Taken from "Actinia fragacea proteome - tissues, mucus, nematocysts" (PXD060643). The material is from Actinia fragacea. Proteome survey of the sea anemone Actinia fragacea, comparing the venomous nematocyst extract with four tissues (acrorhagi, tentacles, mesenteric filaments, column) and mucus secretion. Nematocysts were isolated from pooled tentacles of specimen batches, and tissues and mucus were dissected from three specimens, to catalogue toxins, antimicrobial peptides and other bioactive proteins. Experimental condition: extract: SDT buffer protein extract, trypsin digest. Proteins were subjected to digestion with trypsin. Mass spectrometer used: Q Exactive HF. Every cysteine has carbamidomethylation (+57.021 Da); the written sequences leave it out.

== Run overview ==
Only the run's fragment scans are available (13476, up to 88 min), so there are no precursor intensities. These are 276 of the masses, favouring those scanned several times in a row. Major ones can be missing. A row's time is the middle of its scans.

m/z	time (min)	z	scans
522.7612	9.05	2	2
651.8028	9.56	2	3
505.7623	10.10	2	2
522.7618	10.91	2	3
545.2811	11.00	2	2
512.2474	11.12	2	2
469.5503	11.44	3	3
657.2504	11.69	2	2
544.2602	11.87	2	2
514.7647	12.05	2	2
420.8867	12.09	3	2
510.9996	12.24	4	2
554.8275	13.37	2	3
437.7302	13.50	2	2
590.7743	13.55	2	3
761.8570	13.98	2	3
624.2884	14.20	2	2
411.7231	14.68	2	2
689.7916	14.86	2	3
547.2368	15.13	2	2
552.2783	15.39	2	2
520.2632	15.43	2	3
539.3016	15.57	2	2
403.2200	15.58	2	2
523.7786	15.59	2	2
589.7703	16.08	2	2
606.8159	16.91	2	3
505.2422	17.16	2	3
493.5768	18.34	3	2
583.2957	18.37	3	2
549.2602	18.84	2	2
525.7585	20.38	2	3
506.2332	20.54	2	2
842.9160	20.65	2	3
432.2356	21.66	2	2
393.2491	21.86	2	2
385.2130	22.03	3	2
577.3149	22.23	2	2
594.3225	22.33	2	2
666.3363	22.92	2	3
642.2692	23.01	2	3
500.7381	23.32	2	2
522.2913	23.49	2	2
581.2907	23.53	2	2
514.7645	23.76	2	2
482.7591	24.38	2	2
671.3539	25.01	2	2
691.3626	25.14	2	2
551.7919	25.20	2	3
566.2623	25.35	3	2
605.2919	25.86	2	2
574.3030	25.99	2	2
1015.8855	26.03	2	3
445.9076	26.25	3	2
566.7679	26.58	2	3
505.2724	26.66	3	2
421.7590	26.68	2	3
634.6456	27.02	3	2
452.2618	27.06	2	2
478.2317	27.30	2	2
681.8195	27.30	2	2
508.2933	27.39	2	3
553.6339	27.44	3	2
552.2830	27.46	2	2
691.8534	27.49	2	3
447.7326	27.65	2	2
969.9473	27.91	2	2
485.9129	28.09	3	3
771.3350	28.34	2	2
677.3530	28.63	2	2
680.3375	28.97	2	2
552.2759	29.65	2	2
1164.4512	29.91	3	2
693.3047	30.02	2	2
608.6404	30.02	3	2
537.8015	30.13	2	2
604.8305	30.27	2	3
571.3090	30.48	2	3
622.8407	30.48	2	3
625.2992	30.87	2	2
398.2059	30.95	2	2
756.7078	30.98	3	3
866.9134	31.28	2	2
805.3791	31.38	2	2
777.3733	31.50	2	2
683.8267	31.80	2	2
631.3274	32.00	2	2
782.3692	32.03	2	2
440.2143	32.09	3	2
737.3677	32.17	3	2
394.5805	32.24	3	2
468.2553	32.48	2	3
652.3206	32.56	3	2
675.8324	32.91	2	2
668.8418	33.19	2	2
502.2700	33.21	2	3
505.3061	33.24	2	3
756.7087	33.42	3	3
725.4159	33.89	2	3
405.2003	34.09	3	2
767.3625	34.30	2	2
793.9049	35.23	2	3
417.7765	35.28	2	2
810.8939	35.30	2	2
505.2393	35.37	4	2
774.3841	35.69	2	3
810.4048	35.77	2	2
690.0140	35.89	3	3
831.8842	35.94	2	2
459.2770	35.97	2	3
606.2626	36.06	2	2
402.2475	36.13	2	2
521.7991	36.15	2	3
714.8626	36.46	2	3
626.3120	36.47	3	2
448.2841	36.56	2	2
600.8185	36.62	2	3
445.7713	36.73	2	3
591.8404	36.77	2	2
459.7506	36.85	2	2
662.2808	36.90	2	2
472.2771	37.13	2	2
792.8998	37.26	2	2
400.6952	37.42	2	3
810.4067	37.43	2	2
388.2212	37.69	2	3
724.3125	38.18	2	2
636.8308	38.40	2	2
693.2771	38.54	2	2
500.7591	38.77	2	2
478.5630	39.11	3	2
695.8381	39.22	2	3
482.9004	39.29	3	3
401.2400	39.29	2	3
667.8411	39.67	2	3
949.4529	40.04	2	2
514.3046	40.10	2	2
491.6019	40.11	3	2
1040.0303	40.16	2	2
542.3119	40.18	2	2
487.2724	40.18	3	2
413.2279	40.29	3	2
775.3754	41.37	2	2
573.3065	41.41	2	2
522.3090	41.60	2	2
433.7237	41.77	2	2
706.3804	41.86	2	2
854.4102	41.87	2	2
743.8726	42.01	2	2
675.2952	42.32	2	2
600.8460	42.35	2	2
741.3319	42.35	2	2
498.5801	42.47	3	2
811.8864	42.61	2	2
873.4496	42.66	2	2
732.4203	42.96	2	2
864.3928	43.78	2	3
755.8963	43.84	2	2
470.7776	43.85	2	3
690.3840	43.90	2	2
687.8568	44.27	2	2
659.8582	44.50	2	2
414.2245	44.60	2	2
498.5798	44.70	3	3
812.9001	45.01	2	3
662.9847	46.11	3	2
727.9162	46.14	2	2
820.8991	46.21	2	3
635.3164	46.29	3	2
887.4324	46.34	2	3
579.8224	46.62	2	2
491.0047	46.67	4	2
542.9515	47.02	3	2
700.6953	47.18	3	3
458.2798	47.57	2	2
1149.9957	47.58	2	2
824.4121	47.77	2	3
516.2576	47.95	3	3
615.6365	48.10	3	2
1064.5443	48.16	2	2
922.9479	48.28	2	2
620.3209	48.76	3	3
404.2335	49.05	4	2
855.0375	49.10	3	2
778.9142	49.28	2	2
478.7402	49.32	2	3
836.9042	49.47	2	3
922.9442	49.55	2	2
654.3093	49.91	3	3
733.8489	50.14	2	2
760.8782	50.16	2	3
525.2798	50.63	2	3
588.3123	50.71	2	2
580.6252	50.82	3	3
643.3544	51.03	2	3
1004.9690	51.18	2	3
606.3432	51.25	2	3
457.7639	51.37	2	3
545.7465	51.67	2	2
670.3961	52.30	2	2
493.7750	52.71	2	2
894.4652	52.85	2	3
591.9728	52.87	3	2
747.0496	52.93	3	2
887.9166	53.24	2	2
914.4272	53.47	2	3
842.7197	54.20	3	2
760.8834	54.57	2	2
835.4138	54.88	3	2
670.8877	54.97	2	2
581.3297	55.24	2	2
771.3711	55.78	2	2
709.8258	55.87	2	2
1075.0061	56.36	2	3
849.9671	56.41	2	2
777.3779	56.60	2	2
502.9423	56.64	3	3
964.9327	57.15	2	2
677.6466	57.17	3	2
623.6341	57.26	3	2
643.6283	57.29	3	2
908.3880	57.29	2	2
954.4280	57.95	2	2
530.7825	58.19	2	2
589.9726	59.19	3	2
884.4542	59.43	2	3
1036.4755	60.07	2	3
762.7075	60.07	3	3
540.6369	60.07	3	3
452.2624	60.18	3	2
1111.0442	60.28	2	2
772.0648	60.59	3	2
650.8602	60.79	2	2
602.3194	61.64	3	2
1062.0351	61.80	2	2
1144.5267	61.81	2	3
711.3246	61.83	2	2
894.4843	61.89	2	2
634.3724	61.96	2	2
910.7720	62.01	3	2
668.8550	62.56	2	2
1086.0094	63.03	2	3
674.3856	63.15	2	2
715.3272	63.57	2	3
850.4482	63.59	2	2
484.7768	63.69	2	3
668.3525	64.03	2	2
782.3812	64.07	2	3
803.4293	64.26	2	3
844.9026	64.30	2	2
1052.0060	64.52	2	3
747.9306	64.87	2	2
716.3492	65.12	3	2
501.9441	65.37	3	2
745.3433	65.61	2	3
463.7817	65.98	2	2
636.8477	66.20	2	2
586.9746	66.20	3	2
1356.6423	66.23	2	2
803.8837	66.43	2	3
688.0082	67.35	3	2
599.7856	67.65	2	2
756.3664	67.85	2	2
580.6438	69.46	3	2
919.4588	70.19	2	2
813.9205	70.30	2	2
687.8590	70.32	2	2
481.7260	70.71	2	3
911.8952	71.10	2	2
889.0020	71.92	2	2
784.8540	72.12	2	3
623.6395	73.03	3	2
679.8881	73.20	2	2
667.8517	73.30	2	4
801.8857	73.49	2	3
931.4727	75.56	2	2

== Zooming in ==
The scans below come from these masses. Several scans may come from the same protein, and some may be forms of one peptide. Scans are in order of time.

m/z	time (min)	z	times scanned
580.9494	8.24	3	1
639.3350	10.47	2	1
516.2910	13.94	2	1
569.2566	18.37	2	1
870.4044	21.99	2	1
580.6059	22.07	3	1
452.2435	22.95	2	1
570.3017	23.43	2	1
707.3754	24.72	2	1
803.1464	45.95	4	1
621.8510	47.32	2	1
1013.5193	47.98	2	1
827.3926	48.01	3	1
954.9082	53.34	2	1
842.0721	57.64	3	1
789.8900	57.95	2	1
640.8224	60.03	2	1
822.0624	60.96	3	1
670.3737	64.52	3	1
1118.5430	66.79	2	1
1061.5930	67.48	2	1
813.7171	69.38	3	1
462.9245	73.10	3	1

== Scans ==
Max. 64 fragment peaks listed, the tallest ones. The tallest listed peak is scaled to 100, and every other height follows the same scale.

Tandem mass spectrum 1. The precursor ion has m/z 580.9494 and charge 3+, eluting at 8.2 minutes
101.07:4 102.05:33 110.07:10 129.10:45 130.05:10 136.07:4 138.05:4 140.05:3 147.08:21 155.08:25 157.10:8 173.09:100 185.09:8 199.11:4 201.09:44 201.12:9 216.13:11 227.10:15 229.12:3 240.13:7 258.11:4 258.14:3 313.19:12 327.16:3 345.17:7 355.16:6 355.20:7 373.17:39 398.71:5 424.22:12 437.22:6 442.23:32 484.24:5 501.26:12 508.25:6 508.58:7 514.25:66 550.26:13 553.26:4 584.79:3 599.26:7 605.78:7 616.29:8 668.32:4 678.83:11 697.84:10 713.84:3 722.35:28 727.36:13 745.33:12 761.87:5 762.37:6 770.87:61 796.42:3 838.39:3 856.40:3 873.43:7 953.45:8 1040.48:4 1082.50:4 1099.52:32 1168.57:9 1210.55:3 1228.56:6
Annotation: 216.13 [y5++]; 484.24 [y9++]; 770.87 [y14++]; 201.09 [b2 +Q(+0.98)A]; 129.10 [y1-H2O]; 201.12 [y2-NH3]; 761.87 [y14-H2O++]; 762.37 [y14-NH3++]; 102.05 [a1]; 173.09 [a2]
Putative peptide: Q(+0.98)AITDMLTM(+15.99)CKAAAAK - outside chance / ISSPPYSFEREWSR - outside chance
Source protein: Talin-2-like (LOC116304195, A0A6P8IU60, Actinia tenebrosa), if the peptide is right

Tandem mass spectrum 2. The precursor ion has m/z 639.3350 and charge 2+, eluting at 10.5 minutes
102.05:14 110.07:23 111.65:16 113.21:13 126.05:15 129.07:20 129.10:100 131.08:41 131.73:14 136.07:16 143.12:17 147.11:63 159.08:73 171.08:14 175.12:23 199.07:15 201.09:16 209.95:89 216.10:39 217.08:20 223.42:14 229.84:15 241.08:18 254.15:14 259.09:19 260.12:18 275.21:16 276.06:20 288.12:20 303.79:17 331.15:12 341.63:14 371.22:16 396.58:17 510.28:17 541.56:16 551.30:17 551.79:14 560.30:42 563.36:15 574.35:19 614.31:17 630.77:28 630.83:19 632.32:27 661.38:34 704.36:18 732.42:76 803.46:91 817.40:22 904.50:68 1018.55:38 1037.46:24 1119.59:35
Annotation: 147.11 [y1 +K]; 275.21 [y2 +K]; 574.35 [y5 +DAL]; 661.38 [y6 +S]; 732.42 [y7 +A]; 803.46 [y8 +A]; 904.50 [y9 +T]; 1018.55 [y10 +N]; 1119.59 [y11 +T]; 560.30 [y11++]; 159.08 [b2 +SA]; 260.12 [b3 +T]; 129.10 [y1-H2O]; 551.30 [y11-H2O++]; 551.79 [y11-NH3++]; 131.08 [a2]; 630.83 [p-NH3++]; 216.10 [int(TN)]
Putative peptide: SATNTAASDALKK - probable
Source protein: Talin-2-like (LOC116304195, A0A6P8IU60, Actinia tenebrosa)

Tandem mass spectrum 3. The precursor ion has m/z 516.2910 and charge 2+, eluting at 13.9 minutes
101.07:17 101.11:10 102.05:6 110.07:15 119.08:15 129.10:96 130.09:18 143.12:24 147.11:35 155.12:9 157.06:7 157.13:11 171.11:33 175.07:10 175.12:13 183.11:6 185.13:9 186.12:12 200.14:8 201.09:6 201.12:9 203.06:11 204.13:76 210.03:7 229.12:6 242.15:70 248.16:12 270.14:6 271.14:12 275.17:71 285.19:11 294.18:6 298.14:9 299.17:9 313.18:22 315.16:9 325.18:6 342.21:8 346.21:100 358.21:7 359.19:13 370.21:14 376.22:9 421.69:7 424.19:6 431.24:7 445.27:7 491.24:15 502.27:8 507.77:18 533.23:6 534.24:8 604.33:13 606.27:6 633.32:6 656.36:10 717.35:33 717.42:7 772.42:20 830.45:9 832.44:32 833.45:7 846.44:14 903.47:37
Annotation: 147.11 [y1 +K]; 248.16 [y2 +T]; 376.22 [y3 +Q]; 491.24 [y4 +D]; 604.33 [y5 +L]; 832.44 [y7 +DL]; 903.47 [y8 +A]; 200.14 [b2 +KA]; 315.16 [b3 +D]; 656.36 [b6 +LLD]; 129.10 [y1-H2O]; 130.09 [y1-NH3]; 358.21 [y3-H2O]; 359.19 [y3-NH3]; 183.11 [b2-NH3]; 298.14 [b3-NH3]; 101.11 [a1]; 507.77 [p-NH3++]; 101.07 [immonium Q]
Putative peptide: KADLLDQTK - secure
Source protein: Talin-2-like (LOC116304195, A0A6P8IU60, Actinia tenebrosa)

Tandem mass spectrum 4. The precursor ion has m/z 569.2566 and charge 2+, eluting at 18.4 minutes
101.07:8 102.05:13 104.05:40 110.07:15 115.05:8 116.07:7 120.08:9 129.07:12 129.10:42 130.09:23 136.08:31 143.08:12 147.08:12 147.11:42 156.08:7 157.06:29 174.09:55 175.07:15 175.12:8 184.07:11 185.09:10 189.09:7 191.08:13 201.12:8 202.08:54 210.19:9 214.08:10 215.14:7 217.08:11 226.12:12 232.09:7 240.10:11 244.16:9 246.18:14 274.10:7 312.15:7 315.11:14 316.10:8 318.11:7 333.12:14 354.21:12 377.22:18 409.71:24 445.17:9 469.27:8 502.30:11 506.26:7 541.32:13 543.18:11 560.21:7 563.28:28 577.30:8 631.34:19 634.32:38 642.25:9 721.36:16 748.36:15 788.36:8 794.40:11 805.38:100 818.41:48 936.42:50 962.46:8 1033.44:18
Annotation: 147.11 [y1 +K]; 246.18 [y2 +V]; 377.22 [y3 +M]; 506.26 [y4 +E]; 563.28 [y5 +G]; 634.32 [y6 +A]; 748.36 [y7 +N]; 805.38 [y8 +G]; 936.42 [y9 +M]; 202.08 [b2 +NS]; 333.12 [b3 +M]; 129.10 [y1-H2O]; 130.09 [y1-NH3]; 788.36 [y8-NH3]; 184.07 [b2-H2O]; 315.11 [b3-H2O]; 316.10 [b3-NH3]; 174.09 [a2]; 101.07 [int(AG-CO)]; 129.07 [int(AG)]; 318.11 [int(GEM)]; 102.05 [immonium E]; 104.05 [immonium M]
Putative peptide: NSMGNAGEMVK - secure
Source protein: Talin-2-like (LOC116304195, A0A6P8IU60, Actinia tenebrosa)

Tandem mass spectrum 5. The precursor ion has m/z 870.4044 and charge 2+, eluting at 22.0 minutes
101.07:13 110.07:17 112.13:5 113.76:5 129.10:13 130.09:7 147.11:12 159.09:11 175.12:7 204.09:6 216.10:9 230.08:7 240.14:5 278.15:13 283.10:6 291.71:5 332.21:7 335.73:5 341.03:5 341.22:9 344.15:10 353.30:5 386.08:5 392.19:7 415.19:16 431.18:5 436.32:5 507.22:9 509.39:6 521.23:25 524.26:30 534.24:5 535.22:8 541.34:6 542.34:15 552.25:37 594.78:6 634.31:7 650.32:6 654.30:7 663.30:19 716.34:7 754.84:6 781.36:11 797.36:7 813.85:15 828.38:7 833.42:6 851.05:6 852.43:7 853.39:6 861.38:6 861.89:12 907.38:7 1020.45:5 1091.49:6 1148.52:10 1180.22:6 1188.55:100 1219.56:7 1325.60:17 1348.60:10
Annotation: 147.11 [y1 +K]; 278.15 [y2 +M]; 392.19 [y3 +N]; 521.23 [y4 +E]; 663.30 [y6 +AA]; 907.38 [y8 +DE]; 1020.45 [y9 +I]; 1091.49 [y10 +A]; 1188.55 [y11 +P]; 594.78 [y11++]; 1325.60 [y12 +H]; 216.10 [b2 +NT]; 344.15 [b3 +Q]; 415.19 [b4 +A]; 552.25 [b5 +H]; 833.42 [b8 +PAI]; 1148.52 [b11 +DEA]; 1219.56 [b12 +A]; 1348.60 [b13 +E]; 797.36 [b15++ +NM]; 129.10 [y1-H2O]; 130.09 [y1-NH3]; 654.30 [y12-H2O++]; 534.24 [b5-H2O]; 535.22 [b5-NH3]; 524.26 [a5]; 861.38 [p-H2O++]; 861.89 [p-NH3++]; 101.07 [immonium Q]; 110.07 [immonium H]
Putative peptide: NTQAHPAIDEAAENMK - secure
Source protein: Talin-2-like (LOC116304195, A0A6P8IU60, Actinia tenebrosa)

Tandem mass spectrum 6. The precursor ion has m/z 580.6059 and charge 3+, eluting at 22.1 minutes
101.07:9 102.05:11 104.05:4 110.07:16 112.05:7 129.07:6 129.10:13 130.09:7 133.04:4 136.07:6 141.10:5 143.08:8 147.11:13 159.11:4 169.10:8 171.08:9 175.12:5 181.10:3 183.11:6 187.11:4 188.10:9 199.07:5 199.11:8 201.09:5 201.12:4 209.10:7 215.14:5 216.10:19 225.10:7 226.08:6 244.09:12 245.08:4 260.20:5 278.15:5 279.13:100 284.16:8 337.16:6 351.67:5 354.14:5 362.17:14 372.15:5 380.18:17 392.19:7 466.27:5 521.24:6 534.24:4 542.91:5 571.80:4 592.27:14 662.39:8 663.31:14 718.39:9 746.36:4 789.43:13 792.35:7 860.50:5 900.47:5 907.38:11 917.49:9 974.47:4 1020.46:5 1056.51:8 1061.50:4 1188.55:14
The same neutral mass as scan 5, in a different charge state and at about the same time. The peaks in common include scan 5's y1, y2, y3, y4, y6, y8, y9 and y11.
Annotation: 147.11 [y1 +K]; 278.15 [y2 +M]; 392.19 [y3 +N]; 521.24 [y4 +E]; 592.27 [y5 +A]; 663.31 [y6 +A]; 792.35 [y7 +E]; 907.38 [y8 +D]; 1020.46 [y9 +I]; 1188.55 [y11 +PA]; 216.10 [b2 +NT]; 129.10 [y1-H2O]; 130.09 [y1-NH3]; 199.07 [b2-NH3]; 534.24 [b5-H2O]; 351.67 [b7-H2O++]; 188.10 [a2]; 337.16 [int(QAH)]; 101.07 [immonium Q]; 102.05 [immonium E]; 104.05 [immonium M]; 110.07 [immonium H]
Putative peptide: NTQAHPAIDEAAENMK - secure
Source protein: Talin-2-like (LOC116304195, A0A6P8IU60, Actinia tenebrosa)

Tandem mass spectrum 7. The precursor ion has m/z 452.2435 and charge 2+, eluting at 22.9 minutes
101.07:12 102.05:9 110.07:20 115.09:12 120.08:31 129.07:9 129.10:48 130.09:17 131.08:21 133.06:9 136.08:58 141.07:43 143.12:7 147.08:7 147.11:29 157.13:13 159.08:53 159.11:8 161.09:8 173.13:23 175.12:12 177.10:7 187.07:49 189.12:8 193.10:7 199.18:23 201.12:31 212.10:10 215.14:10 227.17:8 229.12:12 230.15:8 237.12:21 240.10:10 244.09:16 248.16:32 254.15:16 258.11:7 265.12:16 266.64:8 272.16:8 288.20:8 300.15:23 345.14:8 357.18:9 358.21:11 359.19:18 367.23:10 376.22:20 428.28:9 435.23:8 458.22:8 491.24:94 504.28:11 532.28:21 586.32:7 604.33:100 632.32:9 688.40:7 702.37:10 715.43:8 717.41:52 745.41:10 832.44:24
Against scan 3, this peptide measures about 128.10 Da lighter. Recurring here: that scan's y1, y2, y3, y4, y5 and y7. Moved by the same mass: scan 3's b3 to 187.07 (b2 here).
Annotation: 147.11 [y1 +K]; 248.16 [y2 +T]; 376.22 [y3 +Q]; 491.24 [y4 +D]; 604.33 [y5 +L]; 717.41 [y6 +L]; 832.44 [y7 +D]; 187.07 [b2 +AD]; 300.15 [b3 +L]; 129.10 [y1-H2O]; 130.09 [y1-NH3]; 230.15 [y2-H2O]; 358.21 [y3-H2O]; 359.19 [y3-NH3]; 237.12 [y4-H2O++]; 586.32 [y5-H2O]; 159.08 [a2]; 272.16 [a3]; 199.18 [int(LL-CO)]; 201.12 [int(DL-CO)]; 227.17 [int(LL)]; 229.12 [int(DL)]; 244.09 [int(DQ)]; 345.14 [int(DQT)]; 357.18 [int(LDQ)]; 458.22 [int(LDQT)]; 101.07 [immonium Q]
Putative peptide: ADLLDQTK - secure
Source protein: Talin-2-like (LOC116304195, A0A6P8IU60, Actinia tenebrosa)

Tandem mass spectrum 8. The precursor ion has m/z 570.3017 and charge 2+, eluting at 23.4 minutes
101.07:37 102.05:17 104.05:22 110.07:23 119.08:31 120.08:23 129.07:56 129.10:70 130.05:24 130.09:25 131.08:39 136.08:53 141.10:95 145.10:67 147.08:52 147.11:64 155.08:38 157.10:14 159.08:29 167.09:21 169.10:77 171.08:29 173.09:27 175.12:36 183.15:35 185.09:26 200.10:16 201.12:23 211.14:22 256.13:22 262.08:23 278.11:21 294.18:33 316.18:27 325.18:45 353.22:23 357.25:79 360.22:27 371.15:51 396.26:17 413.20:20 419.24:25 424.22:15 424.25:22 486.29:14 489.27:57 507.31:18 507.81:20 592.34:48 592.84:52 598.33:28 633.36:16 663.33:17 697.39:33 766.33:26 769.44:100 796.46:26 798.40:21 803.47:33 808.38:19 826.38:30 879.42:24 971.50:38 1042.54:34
Annotation: 147.11 [y1 +K]; 357.25 [y3 +PL]; 486.29 [y4 +E]; 769.44 [y7 +PSV]; 971.50 [y9 +SD]; 1042.54 [y10 +A]; 169.10 [b2 +PA]; 256.13 [b3 +S]; 371.15 [b4 +D]; 129.10 [y1-H2O]; 130.09 [y1-NH3]; 141.10 [a2]; 413.20 [int(PSVE)]; 102.05 [immonium E]
Putative peptide: PASDPSVEPLK - secure
Source protein: Talin-2-like (LOC116304195, A0A6P8IU60, Actinia tenebrosa)

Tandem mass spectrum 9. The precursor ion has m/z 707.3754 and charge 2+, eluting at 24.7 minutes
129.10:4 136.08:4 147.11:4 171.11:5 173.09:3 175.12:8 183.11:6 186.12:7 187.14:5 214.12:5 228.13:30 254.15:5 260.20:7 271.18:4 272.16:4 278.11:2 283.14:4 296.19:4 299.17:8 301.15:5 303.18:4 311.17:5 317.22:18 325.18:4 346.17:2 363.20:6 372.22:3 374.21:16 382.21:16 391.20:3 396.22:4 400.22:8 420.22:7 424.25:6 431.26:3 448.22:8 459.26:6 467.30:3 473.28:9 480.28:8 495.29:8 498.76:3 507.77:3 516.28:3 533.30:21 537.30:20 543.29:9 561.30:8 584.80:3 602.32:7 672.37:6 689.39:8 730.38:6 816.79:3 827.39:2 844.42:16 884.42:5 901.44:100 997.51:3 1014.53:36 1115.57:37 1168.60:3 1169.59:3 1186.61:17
Annotation: 175.12 [y1 +R]; 303.18 [y2 +Q]; 374.21 [y3 +A]; 473.28 [y4 +V]; 602.32 [y5 +E]; 730.38 [y6 +Q]; 844.42 [y7 +N]; 901.44 [y8 +G]; 1014.53 [y9 +I]; 507.77 [y9++]; 1115.57 [y10 +T]; 1186.61 [y11 +A]; 228.13 [b3 +GAV]; 299.17 [b4 +A]; 400.22 [b5 +T]; 827.39 [y7-NH3]; 884.42 [y8-NH3]; 997.51 [y9-NH3]; 498.76 [y9-H2O++]; 1168.60 [y11-H2O]; 1169.59 [y11-NH3]; 584.80 [y11-H2O++]; 382.21 [b5-H2O]; 495.29 [b6-H2O]; 271.18 [a4]; 372.22 [a5]; 171.11 [int(AV)]; 173.09 [int(AT)]; 254.15 [int(VAT-H2O)]; 272.16 [int(VAT)]
Putative peptide: GAVATIGNQEVAQR - secure
Source protein: Talin-2-like (LOC116304195, A0A6P8IU60, Actinia tenebrosa)

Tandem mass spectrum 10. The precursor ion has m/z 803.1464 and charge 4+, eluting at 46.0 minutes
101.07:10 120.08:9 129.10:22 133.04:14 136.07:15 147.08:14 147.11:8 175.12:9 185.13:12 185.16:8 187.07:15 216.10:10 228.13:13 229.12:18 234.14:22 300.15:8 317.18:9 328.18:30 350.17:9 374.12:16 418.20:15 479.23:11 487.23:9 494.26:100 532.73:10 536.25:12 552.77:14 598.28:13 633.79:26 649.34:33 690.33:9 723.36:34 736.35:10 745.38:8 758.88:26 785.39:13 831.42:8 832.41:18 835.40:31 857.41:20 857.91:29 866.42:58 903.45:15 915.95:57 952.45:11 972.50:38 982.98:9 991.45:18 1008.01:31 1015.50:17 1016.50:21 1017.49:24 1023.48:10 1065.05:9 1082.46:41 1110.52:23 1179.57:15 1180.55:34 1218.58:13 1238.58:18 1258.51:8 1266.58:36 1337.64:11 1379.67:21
Annotation: 147.11 [y1 +K]; 234.14 [y2 +S]; 494.26 [y4 +PY]; 1218.58 [y10]; 723.36 [y13++ +GAV]; 758.88 [y14++ +A]; 866.42 [y16++ +QS]; 915.95 [y17++ +V]; 972.50 [y18++ +L]; 1008.01 [y19++ +A]; 479.23 [b4]; 536.25 [b5 +G]; 649.34 [b6 +L]; 835.40 [b8 +GE]; 418.20 [b8++]; 1082.46 [b10 +SC]; 598.28 [b11++ +I]; 1266.58 [b12 +A]; 633.79 [b12++]; 1379.67 [b13 +L]; 690.33 [b13++]; 129.10 [y1-H2O]; 857.41 [y16-H2O++]; 857.91 [y16-NH3++]; 1179.57 [y22-NH3++]; 532.73 [b10-H2O++]; 1238.58 [a12]; 185.13 [int(IA)]; 187.07 [int(GE)]; 216.10 [int(QS)]; 228.13 [int(VQ)]; 300.15 [int(LGE)]; 101.07 [immonium Q]; 133.04 [immonium C(cam)]; 136.07 [immonium Y]
Putative peptide: HNVQGLGESCIALVQSAGAVQNRPNDPYSK - secure
Source protein: Talin-2-like (LOC116304195, A0A6P8IU60, Actinia tenebrosa)

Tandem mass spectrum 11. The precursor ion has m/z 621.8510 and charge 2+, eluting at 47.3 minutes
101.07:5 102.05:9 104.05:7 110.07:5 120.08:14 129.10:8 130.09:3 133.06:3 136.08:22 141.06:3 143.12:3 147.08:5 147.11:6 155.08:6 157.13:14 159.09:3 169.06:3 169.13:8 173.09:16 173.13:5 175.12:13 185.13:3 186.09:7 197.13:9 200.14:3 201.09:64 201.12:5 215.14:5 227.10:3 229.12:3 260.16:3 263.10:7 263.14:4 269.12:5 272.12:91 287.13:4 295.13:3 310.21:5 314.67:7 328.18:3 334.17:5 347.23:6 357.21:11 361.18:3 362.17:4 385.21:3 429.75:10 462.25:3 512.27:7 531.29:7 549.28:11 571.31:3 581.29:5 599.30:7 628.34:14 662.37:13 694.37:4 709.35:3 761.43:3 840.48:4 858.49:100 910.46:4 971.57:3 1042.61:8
Annotation: 147.11 [y1 +K]; 347.23 [y3 +SI]; 462.25 [y4 +D]; 549.28 [y5 +S]; 662.37 [y6 +I]; 761.43 [y7 +V]; 858.49 [y8 +P]; 429.75 [y8++]; 971.57 [y9 +I]; 1042.61 [y10 +A]; 201.09 [b2 +AE]; 272.12 [b3 +A]; 385.21 [b4 +I]; 129.10 [y1-H2O]; 130.09 [y1-NH3]; 840.48 [y8-H2O]; 173.09 [a2]; 357.21 [a4]; 157.13 [int(AI-CO)]; 169.13 [int(PV-CO)]; 173.13 [int(IS-CO)]; 185.13 [int(AI)]; 197.13 [int(PV)]; 201.12 [int(IS)]; 310.21 [int(IPV)]; 512.27 [int(PVISD)]; 599.30 [int(PVISDS)]; 102.05 [immonium E]
Putative peptide: AEAIPVISDSIK - secure
Source protein: Talin-2-like (LOC116304195, A0A6P8IU60, Actinia tenebrosa)

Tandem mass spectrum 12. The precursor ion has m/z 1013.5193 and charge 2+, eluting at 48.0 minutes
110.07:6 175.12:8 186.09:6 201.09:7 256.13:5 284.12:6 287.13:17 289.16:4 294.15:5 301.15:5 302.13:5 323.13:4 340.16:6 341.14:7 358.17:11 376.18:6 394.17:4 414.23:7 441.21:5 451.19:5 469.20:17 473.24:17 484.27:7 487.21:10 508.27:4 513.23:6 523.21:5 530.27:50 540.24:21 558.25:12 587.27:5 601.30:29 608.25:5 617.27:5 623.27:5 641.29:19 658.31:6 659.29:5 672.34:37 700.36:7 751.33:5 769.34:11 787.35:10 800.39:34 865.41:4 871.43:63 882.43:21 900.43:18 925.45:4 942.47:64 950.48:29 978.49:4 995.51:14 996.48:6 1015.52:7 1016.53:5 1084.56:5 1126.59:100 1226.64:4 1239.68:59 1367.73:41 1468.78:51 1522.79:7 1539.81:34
Annotation: 175.12 [y1 +R]; 289.16 [y2 +N]; 473.24 [y4 +PS]; 530.27 [y5 +G]; 601.30 [y6 +A]; 672.34 [y7 +A]; 800.39 [y8 +Q]; 871.43 [y9 +A]; 942.47 [y10 +A]; 1126.59 [y12 +IA]; 1239.68 [y13 +L]; 1367.73 [y14 +Q]; 1468.78 [y15 +T]; 1539.81 [y16 +A]; 201.09 [b2 +EA]; 302.13 [b3 +T]; 487.21 [b5 +GQ]; 558.25 [b6 +A]; 659.29 [b7 +T]; 787.35 [b8 +Q]; 900.43 [b9 +L]; 1084.56 [b11 +IA]; 1226.64 [b13 +AA]; 513.23 [y5-NH3]; 996.48 [y11-NH3]; 1522.79 [y16-NH3]; 284.12 [b3-H2O]; 341.14 [b4-H2O]; 469.20 [b5-H2O]; 540.24 [b6-H2O]; 641.29 [b7-H2O]; 769.34 [b8-H2O]; 882.43 [b9-H2O]; 995.51 [b10-H2O]; 186.09 [int(GQ)]; 287.13 [int(TGQ)]; 301.15 [int(QAT)]; 358.17 [int(ATGQ)]; 414.23 [int(ATQL)]
Putative peptide: EATGQATQLIAAAQAAGPSNR - secure
Source protein: Talin-2-like (LOC116304195, A0A6P8IU60, Actinia tenebrosa)

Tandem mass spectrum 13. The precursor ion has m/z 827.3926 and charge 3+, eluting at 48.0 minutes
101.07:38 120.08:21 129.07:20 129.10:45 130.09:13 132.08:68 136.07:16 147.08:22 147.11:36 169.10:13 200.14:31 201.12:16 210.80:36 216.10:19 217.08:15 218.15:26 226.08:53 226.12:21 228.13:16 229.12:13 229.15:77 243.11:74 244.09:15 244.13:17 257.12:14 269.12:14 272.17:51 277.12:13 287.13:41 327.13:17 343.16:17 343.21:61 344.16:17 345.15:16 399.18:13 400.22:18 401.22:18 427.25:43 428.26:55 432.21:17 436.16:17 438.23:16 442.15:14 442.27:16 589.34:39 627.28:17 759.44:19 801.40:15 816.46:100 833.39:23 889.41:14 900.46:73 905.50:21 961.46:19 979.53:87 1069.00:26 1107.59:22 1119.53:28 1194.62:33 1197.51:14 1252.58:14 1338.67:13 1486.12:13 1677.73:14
Annotation: 147.11 [y1 +K]; 218.15 [y2 +A]; 900.46 [y8]; 833.39 [y14++]; 961.46 [y16++ +QQ]; 1069.00 [y18++ +SQ]; 1119.53 [y19++ +T]; 243.11 [b2 +NQ]; 344.16 [b3 +T]; 1677.73 [b14]; 129.10 [y1-H2O]; 130.09 [y1-NH3]; 200.14 [y2-H2O]; 201.12 [y2-NH3]; 226.08 [b2-NH3]; 327.13 [b3-NH3]; 101.07 [immonium Q]; 120.08 [immonium F]
Putative peptide: NQTSQQQLDDM(+15.99)FKPVEDEIAK - probable
Source protein: Talin-2-like (LOC116304195, A0A6P8IU60, Actinia tenebrosa)

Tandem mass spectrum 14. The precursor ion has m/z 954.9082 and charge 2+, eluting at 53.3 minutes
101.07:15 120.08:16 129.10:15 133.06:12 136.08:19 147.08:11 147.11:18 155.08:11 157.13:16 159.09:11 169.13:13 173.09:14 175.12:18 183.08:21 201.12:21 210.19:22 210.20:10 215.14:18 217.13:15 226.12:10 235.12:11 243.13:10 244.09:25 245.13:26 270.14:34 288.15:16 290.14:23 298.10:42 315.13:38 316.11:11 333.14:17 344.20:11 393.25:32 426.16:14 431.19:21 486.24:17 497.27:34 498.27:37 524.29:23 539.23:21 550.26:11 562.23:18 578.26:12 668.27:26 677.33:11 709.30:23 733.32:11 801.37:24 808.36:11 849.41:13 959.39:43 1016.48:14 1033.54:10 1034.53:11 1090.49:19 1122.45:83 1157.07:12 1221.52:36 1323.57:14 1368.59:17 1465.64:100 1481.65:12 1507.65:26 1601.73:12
Annotation: 147.11 [y1 +K]; 539.23 [y4 +CMT]; 668.27 [y5 +E]; 959.39 [y7 +YQ]; 1122.45 [y8 +Y]; 1221.52 [y9 +V]; 1368.59 [y10 +F]; 1465.64 [y11 +P]; 733.32 [y11++]; 316.11 [b3 +EAD]; 129.10 [y1-H2O]; 183.08 [b2-H2O]; 298.10 [b3-H2O]; 426.16 [b4-H2O]; 173.09 [a2]; 315.13 [int(ADQ)]; 344.20 [int(PFV)]; 101.07 [immonium Q]; 120.08 [immonium F]; 136.08 [immonium Y]
Putative peptide: EADQPFVYYQECMTK - secure
Source protein: Talin-2-like (LOC116304195, A0A6P8IU60, Actinia tenebrosa)

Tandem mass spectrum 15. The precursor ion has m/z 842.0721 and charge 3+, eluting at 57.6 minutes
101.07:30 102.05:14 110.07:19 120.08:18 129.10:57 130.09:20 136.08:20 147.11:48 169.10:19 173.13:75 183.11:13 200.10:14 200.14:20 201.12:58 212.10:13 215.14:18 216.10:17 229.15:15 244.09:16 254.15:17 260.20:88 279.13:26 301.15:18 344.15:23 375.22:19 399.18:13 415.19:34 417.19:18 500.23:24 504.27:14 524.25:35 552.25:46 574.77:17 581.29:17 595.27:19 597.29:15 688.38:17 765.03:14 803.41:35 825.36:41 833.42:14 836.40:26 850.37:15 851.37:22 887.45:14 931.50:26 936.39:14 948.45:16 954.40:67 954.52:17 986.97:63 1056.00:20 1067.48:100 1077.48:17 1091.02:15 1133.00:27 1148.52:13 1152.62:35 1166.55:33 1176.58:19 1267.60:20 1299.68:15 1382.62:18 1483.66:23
Against scan 6, this peptide measures about 784.40 Da heavier. The peaks in common include scan 6's b2 and y1. Shifted by that mass: that scan's y3 to 1176.58 (y10 here).
Annotation: 147.11 [y1 +K]; 260.20 [y2 +L]; 375.22 [y3 +D]; 504.27 [y4 +E]; 688.38 [y6 +AI]; 803.41 [y7 +D]; 931.50 [y8 +K]; 1176.58 [y10 +NM]; 986.97 [y18++]; 1091.02 [y20++ +AH]; 216.10 [b2 +NT]; 344.15 [b3 +Q]; 415.19 [b4 +A]; 552.25 [b5 +H]; 833.42 [b8 +PAI]; 948.45 [b9 +D]; 1077.48 [b10 +E]; 1148.52 [b11 +A]; 574.77 [b11++]; 1133.00 [b21++]; 129.10 [y1-H2O]; 130.09 [y1-NH3]; 524.25 [a5]; 836.40 [p-NH3+++]; 301.15 [int(TQA)]; 101.07 [immonium Q]; 102.05 [immonium E]; 110.07 [immonium H]
Putative peptide: NTQAHPAIDEAAENMKDAIEDLK - secure
Source protein: Talin-2-like (LOC116304195, A0A6P8IU60, Actinia tenebrosa)

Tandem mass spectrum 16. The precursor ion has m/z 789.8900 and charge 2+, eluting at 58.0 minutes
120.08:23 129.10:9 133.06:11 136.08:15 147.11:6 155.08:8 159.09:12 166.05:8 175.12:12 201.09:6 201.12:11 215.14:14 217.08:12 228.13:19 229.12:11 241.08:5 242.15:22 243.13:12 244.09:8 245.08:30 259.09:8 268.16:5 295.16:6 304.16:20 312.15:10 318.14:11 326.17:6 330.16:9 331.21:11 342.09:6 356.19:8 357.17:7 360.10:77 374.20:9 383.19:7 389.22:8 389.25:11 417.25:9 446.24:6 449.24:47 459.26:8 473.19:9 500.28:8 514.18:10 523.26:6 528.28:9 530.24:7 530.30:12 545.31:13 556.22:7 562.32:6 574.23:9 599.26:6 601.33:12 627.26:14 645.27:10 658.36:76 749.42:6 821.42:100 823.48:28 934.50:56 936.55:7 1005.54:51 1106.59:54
Annotation: 175.12 [y1 +R]; 331.21 [y3 +GV]; 459.26 [y4 +Q]; 530.30 [y5 +A]; 601.33 [y6 +A]; 658.36 [y7 +G]; 821.42 [y8 +Y]; 934.50 [y9 +L]; 1005.54 [y10 +A]; 1106.59 [y11 +T]; 245.08 [b2 +DE]; 360.10 [b3 +D]; 473.19 [b4 +L]; 574.23 [b5 +T]; 645.27 [b6 +A]; 342.09 [b3-H2O]; 556.22 [b5-H2O]; 627.26 [b6-H2O]; 217.08 [a2]; 201.12 [int(DL-CO)]; 215.14 [int(LT)]; 229.12 [int(DL)]; 312.15 [int(DLT-H2O)]; 330.16 [int(DLT)]; 356.19 [int(AQGV)]; 449.24 [int(TALY)]; 136.08 [immonium Y]
Putative peptide: DEDLTALYGAAQGVR - secure
Source protein: Talin-2-like (LOC116304195, A0A6P8IU60, Actinia tenebrosa)

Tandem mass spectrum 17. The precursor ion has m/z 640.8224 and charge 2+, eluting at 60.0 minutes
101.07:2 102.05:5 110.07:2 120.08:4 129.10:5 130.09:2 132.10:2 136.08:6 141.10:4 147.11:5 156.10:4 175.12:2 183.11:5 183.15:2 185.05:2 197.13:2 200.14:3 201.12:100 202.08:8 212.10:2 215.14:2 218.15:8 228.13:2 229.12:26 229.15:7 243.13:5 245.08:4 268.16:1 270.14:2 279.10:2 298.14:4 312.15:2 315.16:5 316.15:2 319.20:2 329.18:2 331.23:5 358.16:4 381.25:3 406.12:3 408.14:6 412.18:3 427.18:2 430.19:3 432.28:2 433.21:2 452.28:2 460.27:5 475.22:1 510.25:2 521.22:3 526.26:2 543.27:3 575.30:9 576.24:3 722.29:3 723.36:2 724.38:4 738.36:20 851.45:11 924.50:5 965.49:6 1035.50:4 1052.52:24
Annotation: 147.11 [y1 +K]; 218.15 [y2 +A]; 331.23 [y3 +I]; 460.27 [y4 +E]; 575.30 [y5 +D]; 738.36 [y6 +Y]; 851.45 [y7 +L]; 965.49 [y8 +N]; 1052.52 [y9 +S]; 229.12 [b2 +DI]; 316.15 [b3 +S]; 430.19 [b4 +N]; 543.27 [b5 +L]; 129.10 [y1-H2O]; 130.09 [y1-NH3]; 200.14 [y2-H2O]; 1035.50 [y9-NH3]; 298.14 [b3-H2O]; 412.18 [b4-H2O]; 201.12 [a2]; 202.08 [int(SN)]; 215.14 [int(EI-CO)]; 228.13 [int(NL)]; 243.13 [int(EI)]; 245.08 [int(DE)]; 279.10 [int(YD)]; 315.16 [int(ISN)]; 358.16 [int(DEI)]; 408.14 [int(YDE)]; 521.22 [int(LYDE)]; 102.05 [immonium E]; 136.08 [immonium Y]
Putative peptide: DISNLYDEIAK - secure
Source protein: Talin-2-like (LOC116304195, A0A6P8IU60, Actinia tenebrosa)

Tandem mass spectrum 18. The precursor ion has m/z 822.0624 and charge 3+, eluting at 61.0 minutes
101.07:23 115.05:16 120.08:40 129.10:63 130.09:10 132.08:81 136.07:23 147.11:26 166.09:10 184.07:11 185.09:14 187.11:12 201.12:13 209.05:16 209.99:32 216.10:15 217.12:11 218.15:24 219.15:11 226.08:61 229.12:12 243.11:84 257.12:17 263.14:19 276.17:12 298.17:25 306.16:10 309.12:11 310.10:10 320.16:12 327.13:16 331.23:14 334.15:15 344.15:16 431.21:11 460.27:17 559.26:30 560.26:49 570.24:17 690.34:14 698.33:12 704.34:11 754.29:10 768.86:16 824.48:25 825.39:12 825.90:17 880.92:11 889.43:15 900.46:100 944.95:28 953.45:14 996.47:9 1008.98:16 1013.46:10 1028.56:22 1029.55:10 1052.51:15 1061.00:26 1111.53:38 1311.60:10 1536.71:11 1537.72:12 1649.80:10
Compared with scan 13, the neutral mass is about 15.99 Da lighter. Shared peaks include that scan's b2, b3, y1, y2 and y8. Shifted by that mass, divided by the ion's charge: that scan's y14++ to 825.39, y16++ to 953.45, y18++ to 1061.00, y19++ to 1111.53.
Annotation: 147.11 [y1 +K]; 218.15 [y2 +A]; 331.23 [y3 +I]; 460.27 [y4 +E]; 704.34 [y6 +ED]; 900.46 [y8 +PV]; 1028.56 [y9 +K]; 1536.71 [y13]; 768.86 [y13++]; 1649.80 [y14 +L]; 825.39 [y14++]; 889.43 [y15++ +Q]; 953.45 [y16++ +Q]; 1061.00 [y18++ +SQ]; 1111.53 [y19++ +T]; 243.11 [b2 +NQ]; 344.15 [b3 +T]; 880.92 [b15++]; 129.10 [y1-H2O]; 130.09 [y1-NH3]; 201.12 [y2-NH3]; 944.95 [y16-NH3++]; 1008.98 [y17-NH3++]; 226.08 [b2-NH3]; 327.13 [b3-NH3]; 216.10 [int(SQ)]; 229.12 [int(LD)]; 257.12 [int(QQ)]; 276.17 [int(FK)]; 570.24 [int(PVEDE)]; 101.07 [immonium Q]; 120.08 [immonium F]; 825.90 [y14++ iso1]; 1537.72 [y13 iso1]
Putative peptide: NQTSQQQLDDMFKPVEDEIAK - secure
Source protein: Talin-2-like (LOC116304195, A0A6P8IU60, Actinia tenebrosa)

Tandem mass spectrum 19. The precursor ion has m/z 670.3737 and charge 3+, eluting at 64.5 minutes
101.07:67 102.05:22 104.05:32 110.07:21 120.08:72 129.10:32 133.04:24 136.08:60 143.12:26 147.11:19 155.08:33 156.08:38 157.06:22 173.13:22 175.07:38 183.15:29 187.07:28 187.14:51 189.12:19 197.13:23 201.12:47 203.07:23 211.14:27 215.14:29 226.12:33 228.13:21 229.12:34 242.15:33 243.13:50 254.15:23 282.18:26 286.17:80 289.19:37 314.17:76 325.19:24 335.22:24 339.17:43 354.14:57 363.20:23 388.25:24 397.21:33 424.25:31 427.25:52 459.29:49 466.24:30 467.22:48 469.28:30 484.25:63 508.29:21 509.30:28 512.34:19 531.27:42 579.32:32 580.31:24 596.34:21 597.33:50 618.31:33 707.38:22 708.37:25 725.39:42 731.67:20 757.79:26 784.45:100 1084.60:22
Annotation: 147.11 [y1 +K]; 289.19 [y3 +AA]; 388.25 [y4 +V]; 459.29 [y5 +A]; 335.22 [y7++ +PL]; 784.45 [y8 +D]; 1084.60 [y11 +SNV]; 484.25 [b4]; 597.33 [b5 +I]; 725.39 [b6 +Q]; 129.10 [y1-H2O]; 201.12 [y2-NH3]; 354.14 [b3-NH3]; 466.24 [b4-H2O]; 467.22 [b4-NH3]; 579.32 [b5-H2O]; 580.31 [b5-NH3]; 707.38 [b6-H2O]; 708.37 [b6-NH3]; 101.07 [a1]; 242.15 [int(AVA)]; 282.18 [int(PLA)]; 397.21 [int(DPLA)]; 469.28 [int(QNLI)]
Putative peptide: QQNLIQISSNVDPLAVAAK - secure
Source protein: Talin-2-like (LOC116304195, A0A6P8IU60, Actinia tenebrosa)

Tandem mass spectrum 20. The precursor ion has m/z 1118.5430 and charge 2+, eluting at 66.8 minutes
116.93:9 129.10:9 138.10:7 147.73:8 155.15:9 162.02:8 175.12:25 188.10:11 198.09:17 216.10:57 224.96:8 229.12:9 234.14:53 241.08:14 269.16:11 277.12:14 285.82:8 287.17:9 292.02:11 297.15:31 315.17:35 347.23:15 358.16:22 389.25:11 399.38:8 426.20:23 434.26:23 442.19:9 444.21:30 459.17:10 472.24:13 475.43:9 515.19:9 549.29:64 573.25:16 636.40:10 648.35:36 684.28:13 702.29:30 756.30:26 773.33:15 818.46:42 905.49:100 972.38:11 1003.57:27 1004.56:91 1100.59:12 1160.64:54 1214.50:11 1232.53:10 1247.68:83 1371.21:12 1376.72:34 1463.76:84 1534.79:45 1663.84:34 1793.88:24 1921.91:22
Annotation: 234.14 [y2 +SK]; 347.23 [y3 +I]; 434.26 [y4 +S]; 549.29 [y5 +D]; 648.35 [y6 +V]; 818.46 [y8 +GL]; 905.49 [y9 +S]; 1004.56 [y10 +V]; 1160.64 [y12 +GV]; 1247.68 [y13 +S]; 1376.72 [y14 +E]; 1463.76 [y15 +S]; 1534.79 [y16 +A]; 1663.84 [y17 +E]; 1921.91 [y19 +EE]; 216.10 [b2 +NT]; 315.17 [b3 +V]; 444.21 [b4 +E]; 573.25 [b5 +E]; 702.29 [b6 +E]; 773.33 [b7 +A]; 1232.53 [b12]; 129.10 [y1-H2O]; 198.09 [b2-H2O]; 297.15 [b3-H2O]; 426.20 [b4-H2O]; 684.28 [b6-H2O]; 756.30 [b7-NH3]; 972.38 [b9-NH3]; 1214.50 [b12-H2O]; 188.10 [a2]; 287.17 [a3]; 229.12 [int(VE)]; 358.16 [int(VEE)]; 459.17 [int(EEEA)]
Putative peptide: NTVEEEASESGVVSGLVDSISK - secure
Source protein: Talin-2-like (LOC116304195, A0A6P8IU60, Actinia tenebrosa)

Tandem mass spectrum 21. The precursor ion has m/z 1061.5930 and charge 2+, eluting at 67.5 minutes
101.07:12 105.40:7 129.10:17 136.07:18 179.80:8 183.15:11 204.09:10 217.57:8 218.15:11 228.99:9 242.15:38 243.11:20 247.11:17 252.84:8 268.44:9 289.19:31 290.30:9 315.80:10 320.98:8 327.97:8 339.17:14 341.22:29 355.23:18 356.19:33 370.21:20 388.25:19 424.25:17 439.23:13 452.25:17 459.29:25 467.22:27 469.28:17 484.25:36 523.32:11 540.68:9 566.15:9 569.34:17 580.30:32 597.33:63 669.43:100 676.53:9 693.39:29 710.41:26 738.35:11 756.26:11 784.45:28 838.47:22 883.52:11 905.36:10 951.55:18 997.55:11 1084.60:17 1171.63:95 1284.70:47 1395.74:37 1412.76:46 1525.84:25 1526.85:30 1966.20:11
Against scan 19, the neutral mass is about 113.07 Da heavier. Recurring here: that scan's y3, y4, y5, y8 and y11. Shifted by that mass: scan 19's b4 to 597.33 (b5 here), b5 to 710.41 (b6 here), b6 to 838.47 (b7 here).
Annotation: 218.15 [y2 +AK]; 289.19 [y3 +A]; 388.25 [y4 +V]; 459.29 [y5 +A]; 669.43 [y7 +PL]; 784.45 [y8 +D]; 883.52 [y9 +V]; 997.55 [y10 +N]; 1084.60 [y11 +S]; 1171.63 [y12 +S]; 1284.70 [y13 +I]; 1412.76 [y14 +Q]; 1525.84 [y15 +I]; 242.15 [b2 +LQ]; 370.21 [b3 +Q]; 484.25 [b4 +N]; 597.33 [b5 +L]; 710.41 [b6 +I]; 838.47 [b7 +Q]; 951.55 [b8 +I]; 129.10 [y1-H2O]; 1395.74 [y14-NH3]; 467.22 [b4-NH3]; 580.30 [b5-NH3]; 693.39 [b6-NH3]; 569.34 [a5]; 243.11 [int(QN)]; 341.22 [int(NLI)]; 355.23 [int(LIQ)]; 356.19 [int(QNL)]; 469.28 [int(QNLI)]; 523.32 [int(PLAVAA)]; 101.07 [immonium Q]; 1526.85 [y15 iso1]
Putative peptide: LQQNLIQISSNVDPLAVAAK - secure
Source protein: Talin-2-like (LOC116304195, A0A6P8IU60, Actinia tenebrosa)

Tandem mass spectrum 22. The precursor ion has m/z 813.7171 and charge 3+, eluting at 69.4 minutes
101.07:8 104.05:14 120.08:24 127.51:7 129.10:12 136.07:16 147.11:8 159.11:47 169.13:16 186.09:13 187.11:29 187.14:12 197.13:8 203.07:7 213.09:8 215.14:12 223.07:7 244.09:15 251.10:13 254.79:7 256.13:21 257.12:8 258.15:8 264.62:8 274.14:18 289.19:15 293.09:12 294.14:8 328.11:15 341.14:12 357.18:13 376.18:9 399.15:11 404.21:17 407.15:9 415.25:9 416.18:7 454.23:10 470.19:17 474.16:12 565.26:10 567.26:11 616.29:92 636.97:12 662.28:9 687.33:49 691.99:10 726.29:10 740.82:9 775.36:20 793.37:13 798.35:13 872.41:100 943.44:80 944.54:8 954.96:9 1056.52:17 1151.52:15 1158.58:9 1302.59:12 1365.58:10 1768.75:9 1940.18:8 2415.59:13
Annotation: 147.11 [y1 +K]; 289.19 [y3 +AA]; 404.21 [y4 +D]; 616.29 [y6 +PD]; 687.33 [y7 +A]; 872.41 [y9 +GQ]; 943.44 [y10 +A]; 1056.52 [y11 +L]; 187.11 [b2 +SV]; 274.14 [b3 +S]; 565.26 [b5 +YQ]; 793.37 [b7 +DL]; 1151.52 [b11]; 129.10 [y1-H2O]; 798.35 [y8-NH3]; 256.13 [b3-H2O]; 662.28 [b6-H2O]; 775.36 [b7-H2O]; 1365.58 [b13-H2O]; 159.11 [a2]; 186.09 [int(GQ)]; 187.14 [int(TL-CO)]; 197.13 [int(TL-H2O)]; 203.07 [int(DS)]; 213.09 [int(PD)]; 215.14 [int(TL)]; 244.09 [int(QD)]; 251.10 [int(SY)]; 257.12 [int(AGQ)]; 328.11 [int(PDD)]; 357.18 [int(QDL)]; 399.15 [int(APDD)]; 407.15 [int(YQD)]; 470.19 [int(PDDAA)]; 101.07 [immonium Q]; 104.05 [immonium M]; 136.07 [immonium Y]
Putative peptide: SVSYQDLVDSGMTLAGQAPDDAAK - secure
Source protein: Talin-2-like (LOC116304195, A0A6P8IU60, Actinia tenebrosa)

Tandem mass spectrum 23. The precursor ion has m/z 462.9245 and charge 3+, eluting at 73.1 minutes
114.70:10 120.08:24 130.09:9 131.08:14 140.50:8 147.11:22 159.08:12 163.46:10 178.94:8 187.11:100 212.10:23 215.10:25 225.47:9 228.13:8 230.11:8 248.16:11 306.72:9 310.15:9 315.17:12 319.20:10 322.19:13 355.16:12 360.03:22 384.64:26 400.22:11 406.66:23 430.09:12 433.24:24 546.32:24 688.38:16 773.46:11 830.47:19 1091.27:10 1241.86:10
Annotation: 147.11 [y1 +K]; 248.16 [y2 +T]; 319.20 [y3 +A]; 433.24 [y4 +N]; 546.32 [y5 +I]; 773.46 [y7 +NL]; 830.47 [y8 +G]; 215.10 [b2 +DV]; 130.09 [y1-NH3]; 355.16 [b4-H2O]; 187.11 [a2]; 131.08 [int(AS-CO)]; 159.08 [int(AS)]; 212.10 [int(ASA-H2O)]; 228.13 [int(NL)]; 230.11 [int(ASA)]; 400.22 [int(INAT)]
Putative peptide: DVASALGNLINATK - secure
Source protein: Talin-2-like (LOC116304195, A0A6P8IU60, Actinia tenebrosa)

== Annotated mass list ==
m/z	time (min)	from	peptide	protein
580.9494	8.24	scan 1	Q(+0.98)AITDMLTM(+15.99)CKAAAAK (only a guess)	Talin-2-like (A0A6P8IU60), if the peptide is right
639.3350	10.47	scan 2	SATNTAASDALKK	Talin-2-like (A0A6P8IU60)
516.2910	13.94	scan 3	KADLLDQTK	Talin-2-like (A0A6P8IU60)
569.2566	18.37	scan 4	NSMGNAGEMVK	Talin-2-like (A0A6P8IU60)
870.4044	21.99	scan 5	NTQAHPAIDEAAENMK	Talin-2-like (A0A6P8IU60)
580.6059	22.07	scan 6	NTQAHPAIDEAAENMK	Talin-2-like (A0A6P8IU60)
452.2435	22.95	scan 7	ADLLDQTK	Talin-2-like (A0A6P8IU60)
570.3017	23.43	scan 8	PASDPSVEPLK	Talin-2-like (A0A6P8IU60)
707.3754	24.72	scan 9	GAVATIGNQEVAQR	Talin-2-like (A0A6P8IU60)
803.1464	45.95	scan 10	HNVQGLGESCIALVQSAGAVQNRPNDPYSK	Talin-2-like (A0A6P8IU60)
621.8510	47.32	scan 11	AEAIPVISDSIK	Talin-2-like (A0A6P8IU60)
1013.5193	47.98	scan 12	EATGQATQLIAAAQAAGPSNR	Talin-2-like (A0A6P8IU60)
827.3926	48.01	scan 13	NQTSQQQLDDM(+15.99)FKPVEDEIAK	Talin-2-like (A0A6P8IU60)
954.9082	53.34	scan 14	EADQPFVYYQECMTK	Talin-2-like (A0A6P8IU60)
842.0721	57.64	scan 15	NTQAHPAIDEAAENMKDAIEDLK	Talin-2-like (A0A6P8IU60)
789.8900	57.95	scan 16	DEDLTALYGAAQGVR	Talin-2-like (A0A6P8IU60)
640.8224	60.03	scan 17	DISNLYDEIAK	Talin-2-like (A0A6P8IU60)
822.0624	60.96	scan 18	NQTSQQQLDDMFKPVEDEIAK	Talin-2-like (A0A6P8IU60)
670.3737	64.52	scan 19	QQNLIQISSNVDPLAVAAK	Talin-2-like (A0A6P8IU60)
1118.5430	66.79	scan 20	NTVEEEASESGVVSGLVDSISK	Talin-2-like (A0A6P8IU60)
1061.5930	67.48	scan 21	LQQNLIQISSNVDPLAVAAK	Talin-2-like (A0A6P8IU60)
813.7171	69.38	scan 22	SVSYQDLVDSGMTLAGQAPDDAAK	Talin-2-like (A0A6P8IU60)
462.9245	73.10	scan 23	DVASALGNLINATK	Talin-2-like (A0A6P8IU60)

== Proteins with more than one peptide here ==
- Scans 2, 3, 4, 5, 6, 7, 8, 9, 10, 11, 12, 13, 14, 15, 16, 17, 18, 19, 20, 21, 22 and 23: 20 peptides of Talin-2-like (LOC116304195, A0A6P8IU60, Actinia tenebrosa). These scans cover residues 783-797, 836-846, 921-933, 945-986, 1296-1319, 1425-1436, 1723-1742, 1779-1787, 1809-1853, 1872-1886, 1915-1925, 1929-1942, 1945-1974, 2114-2127 and 2133-2143 of its 2562 residues. Scan 1 may belong here too.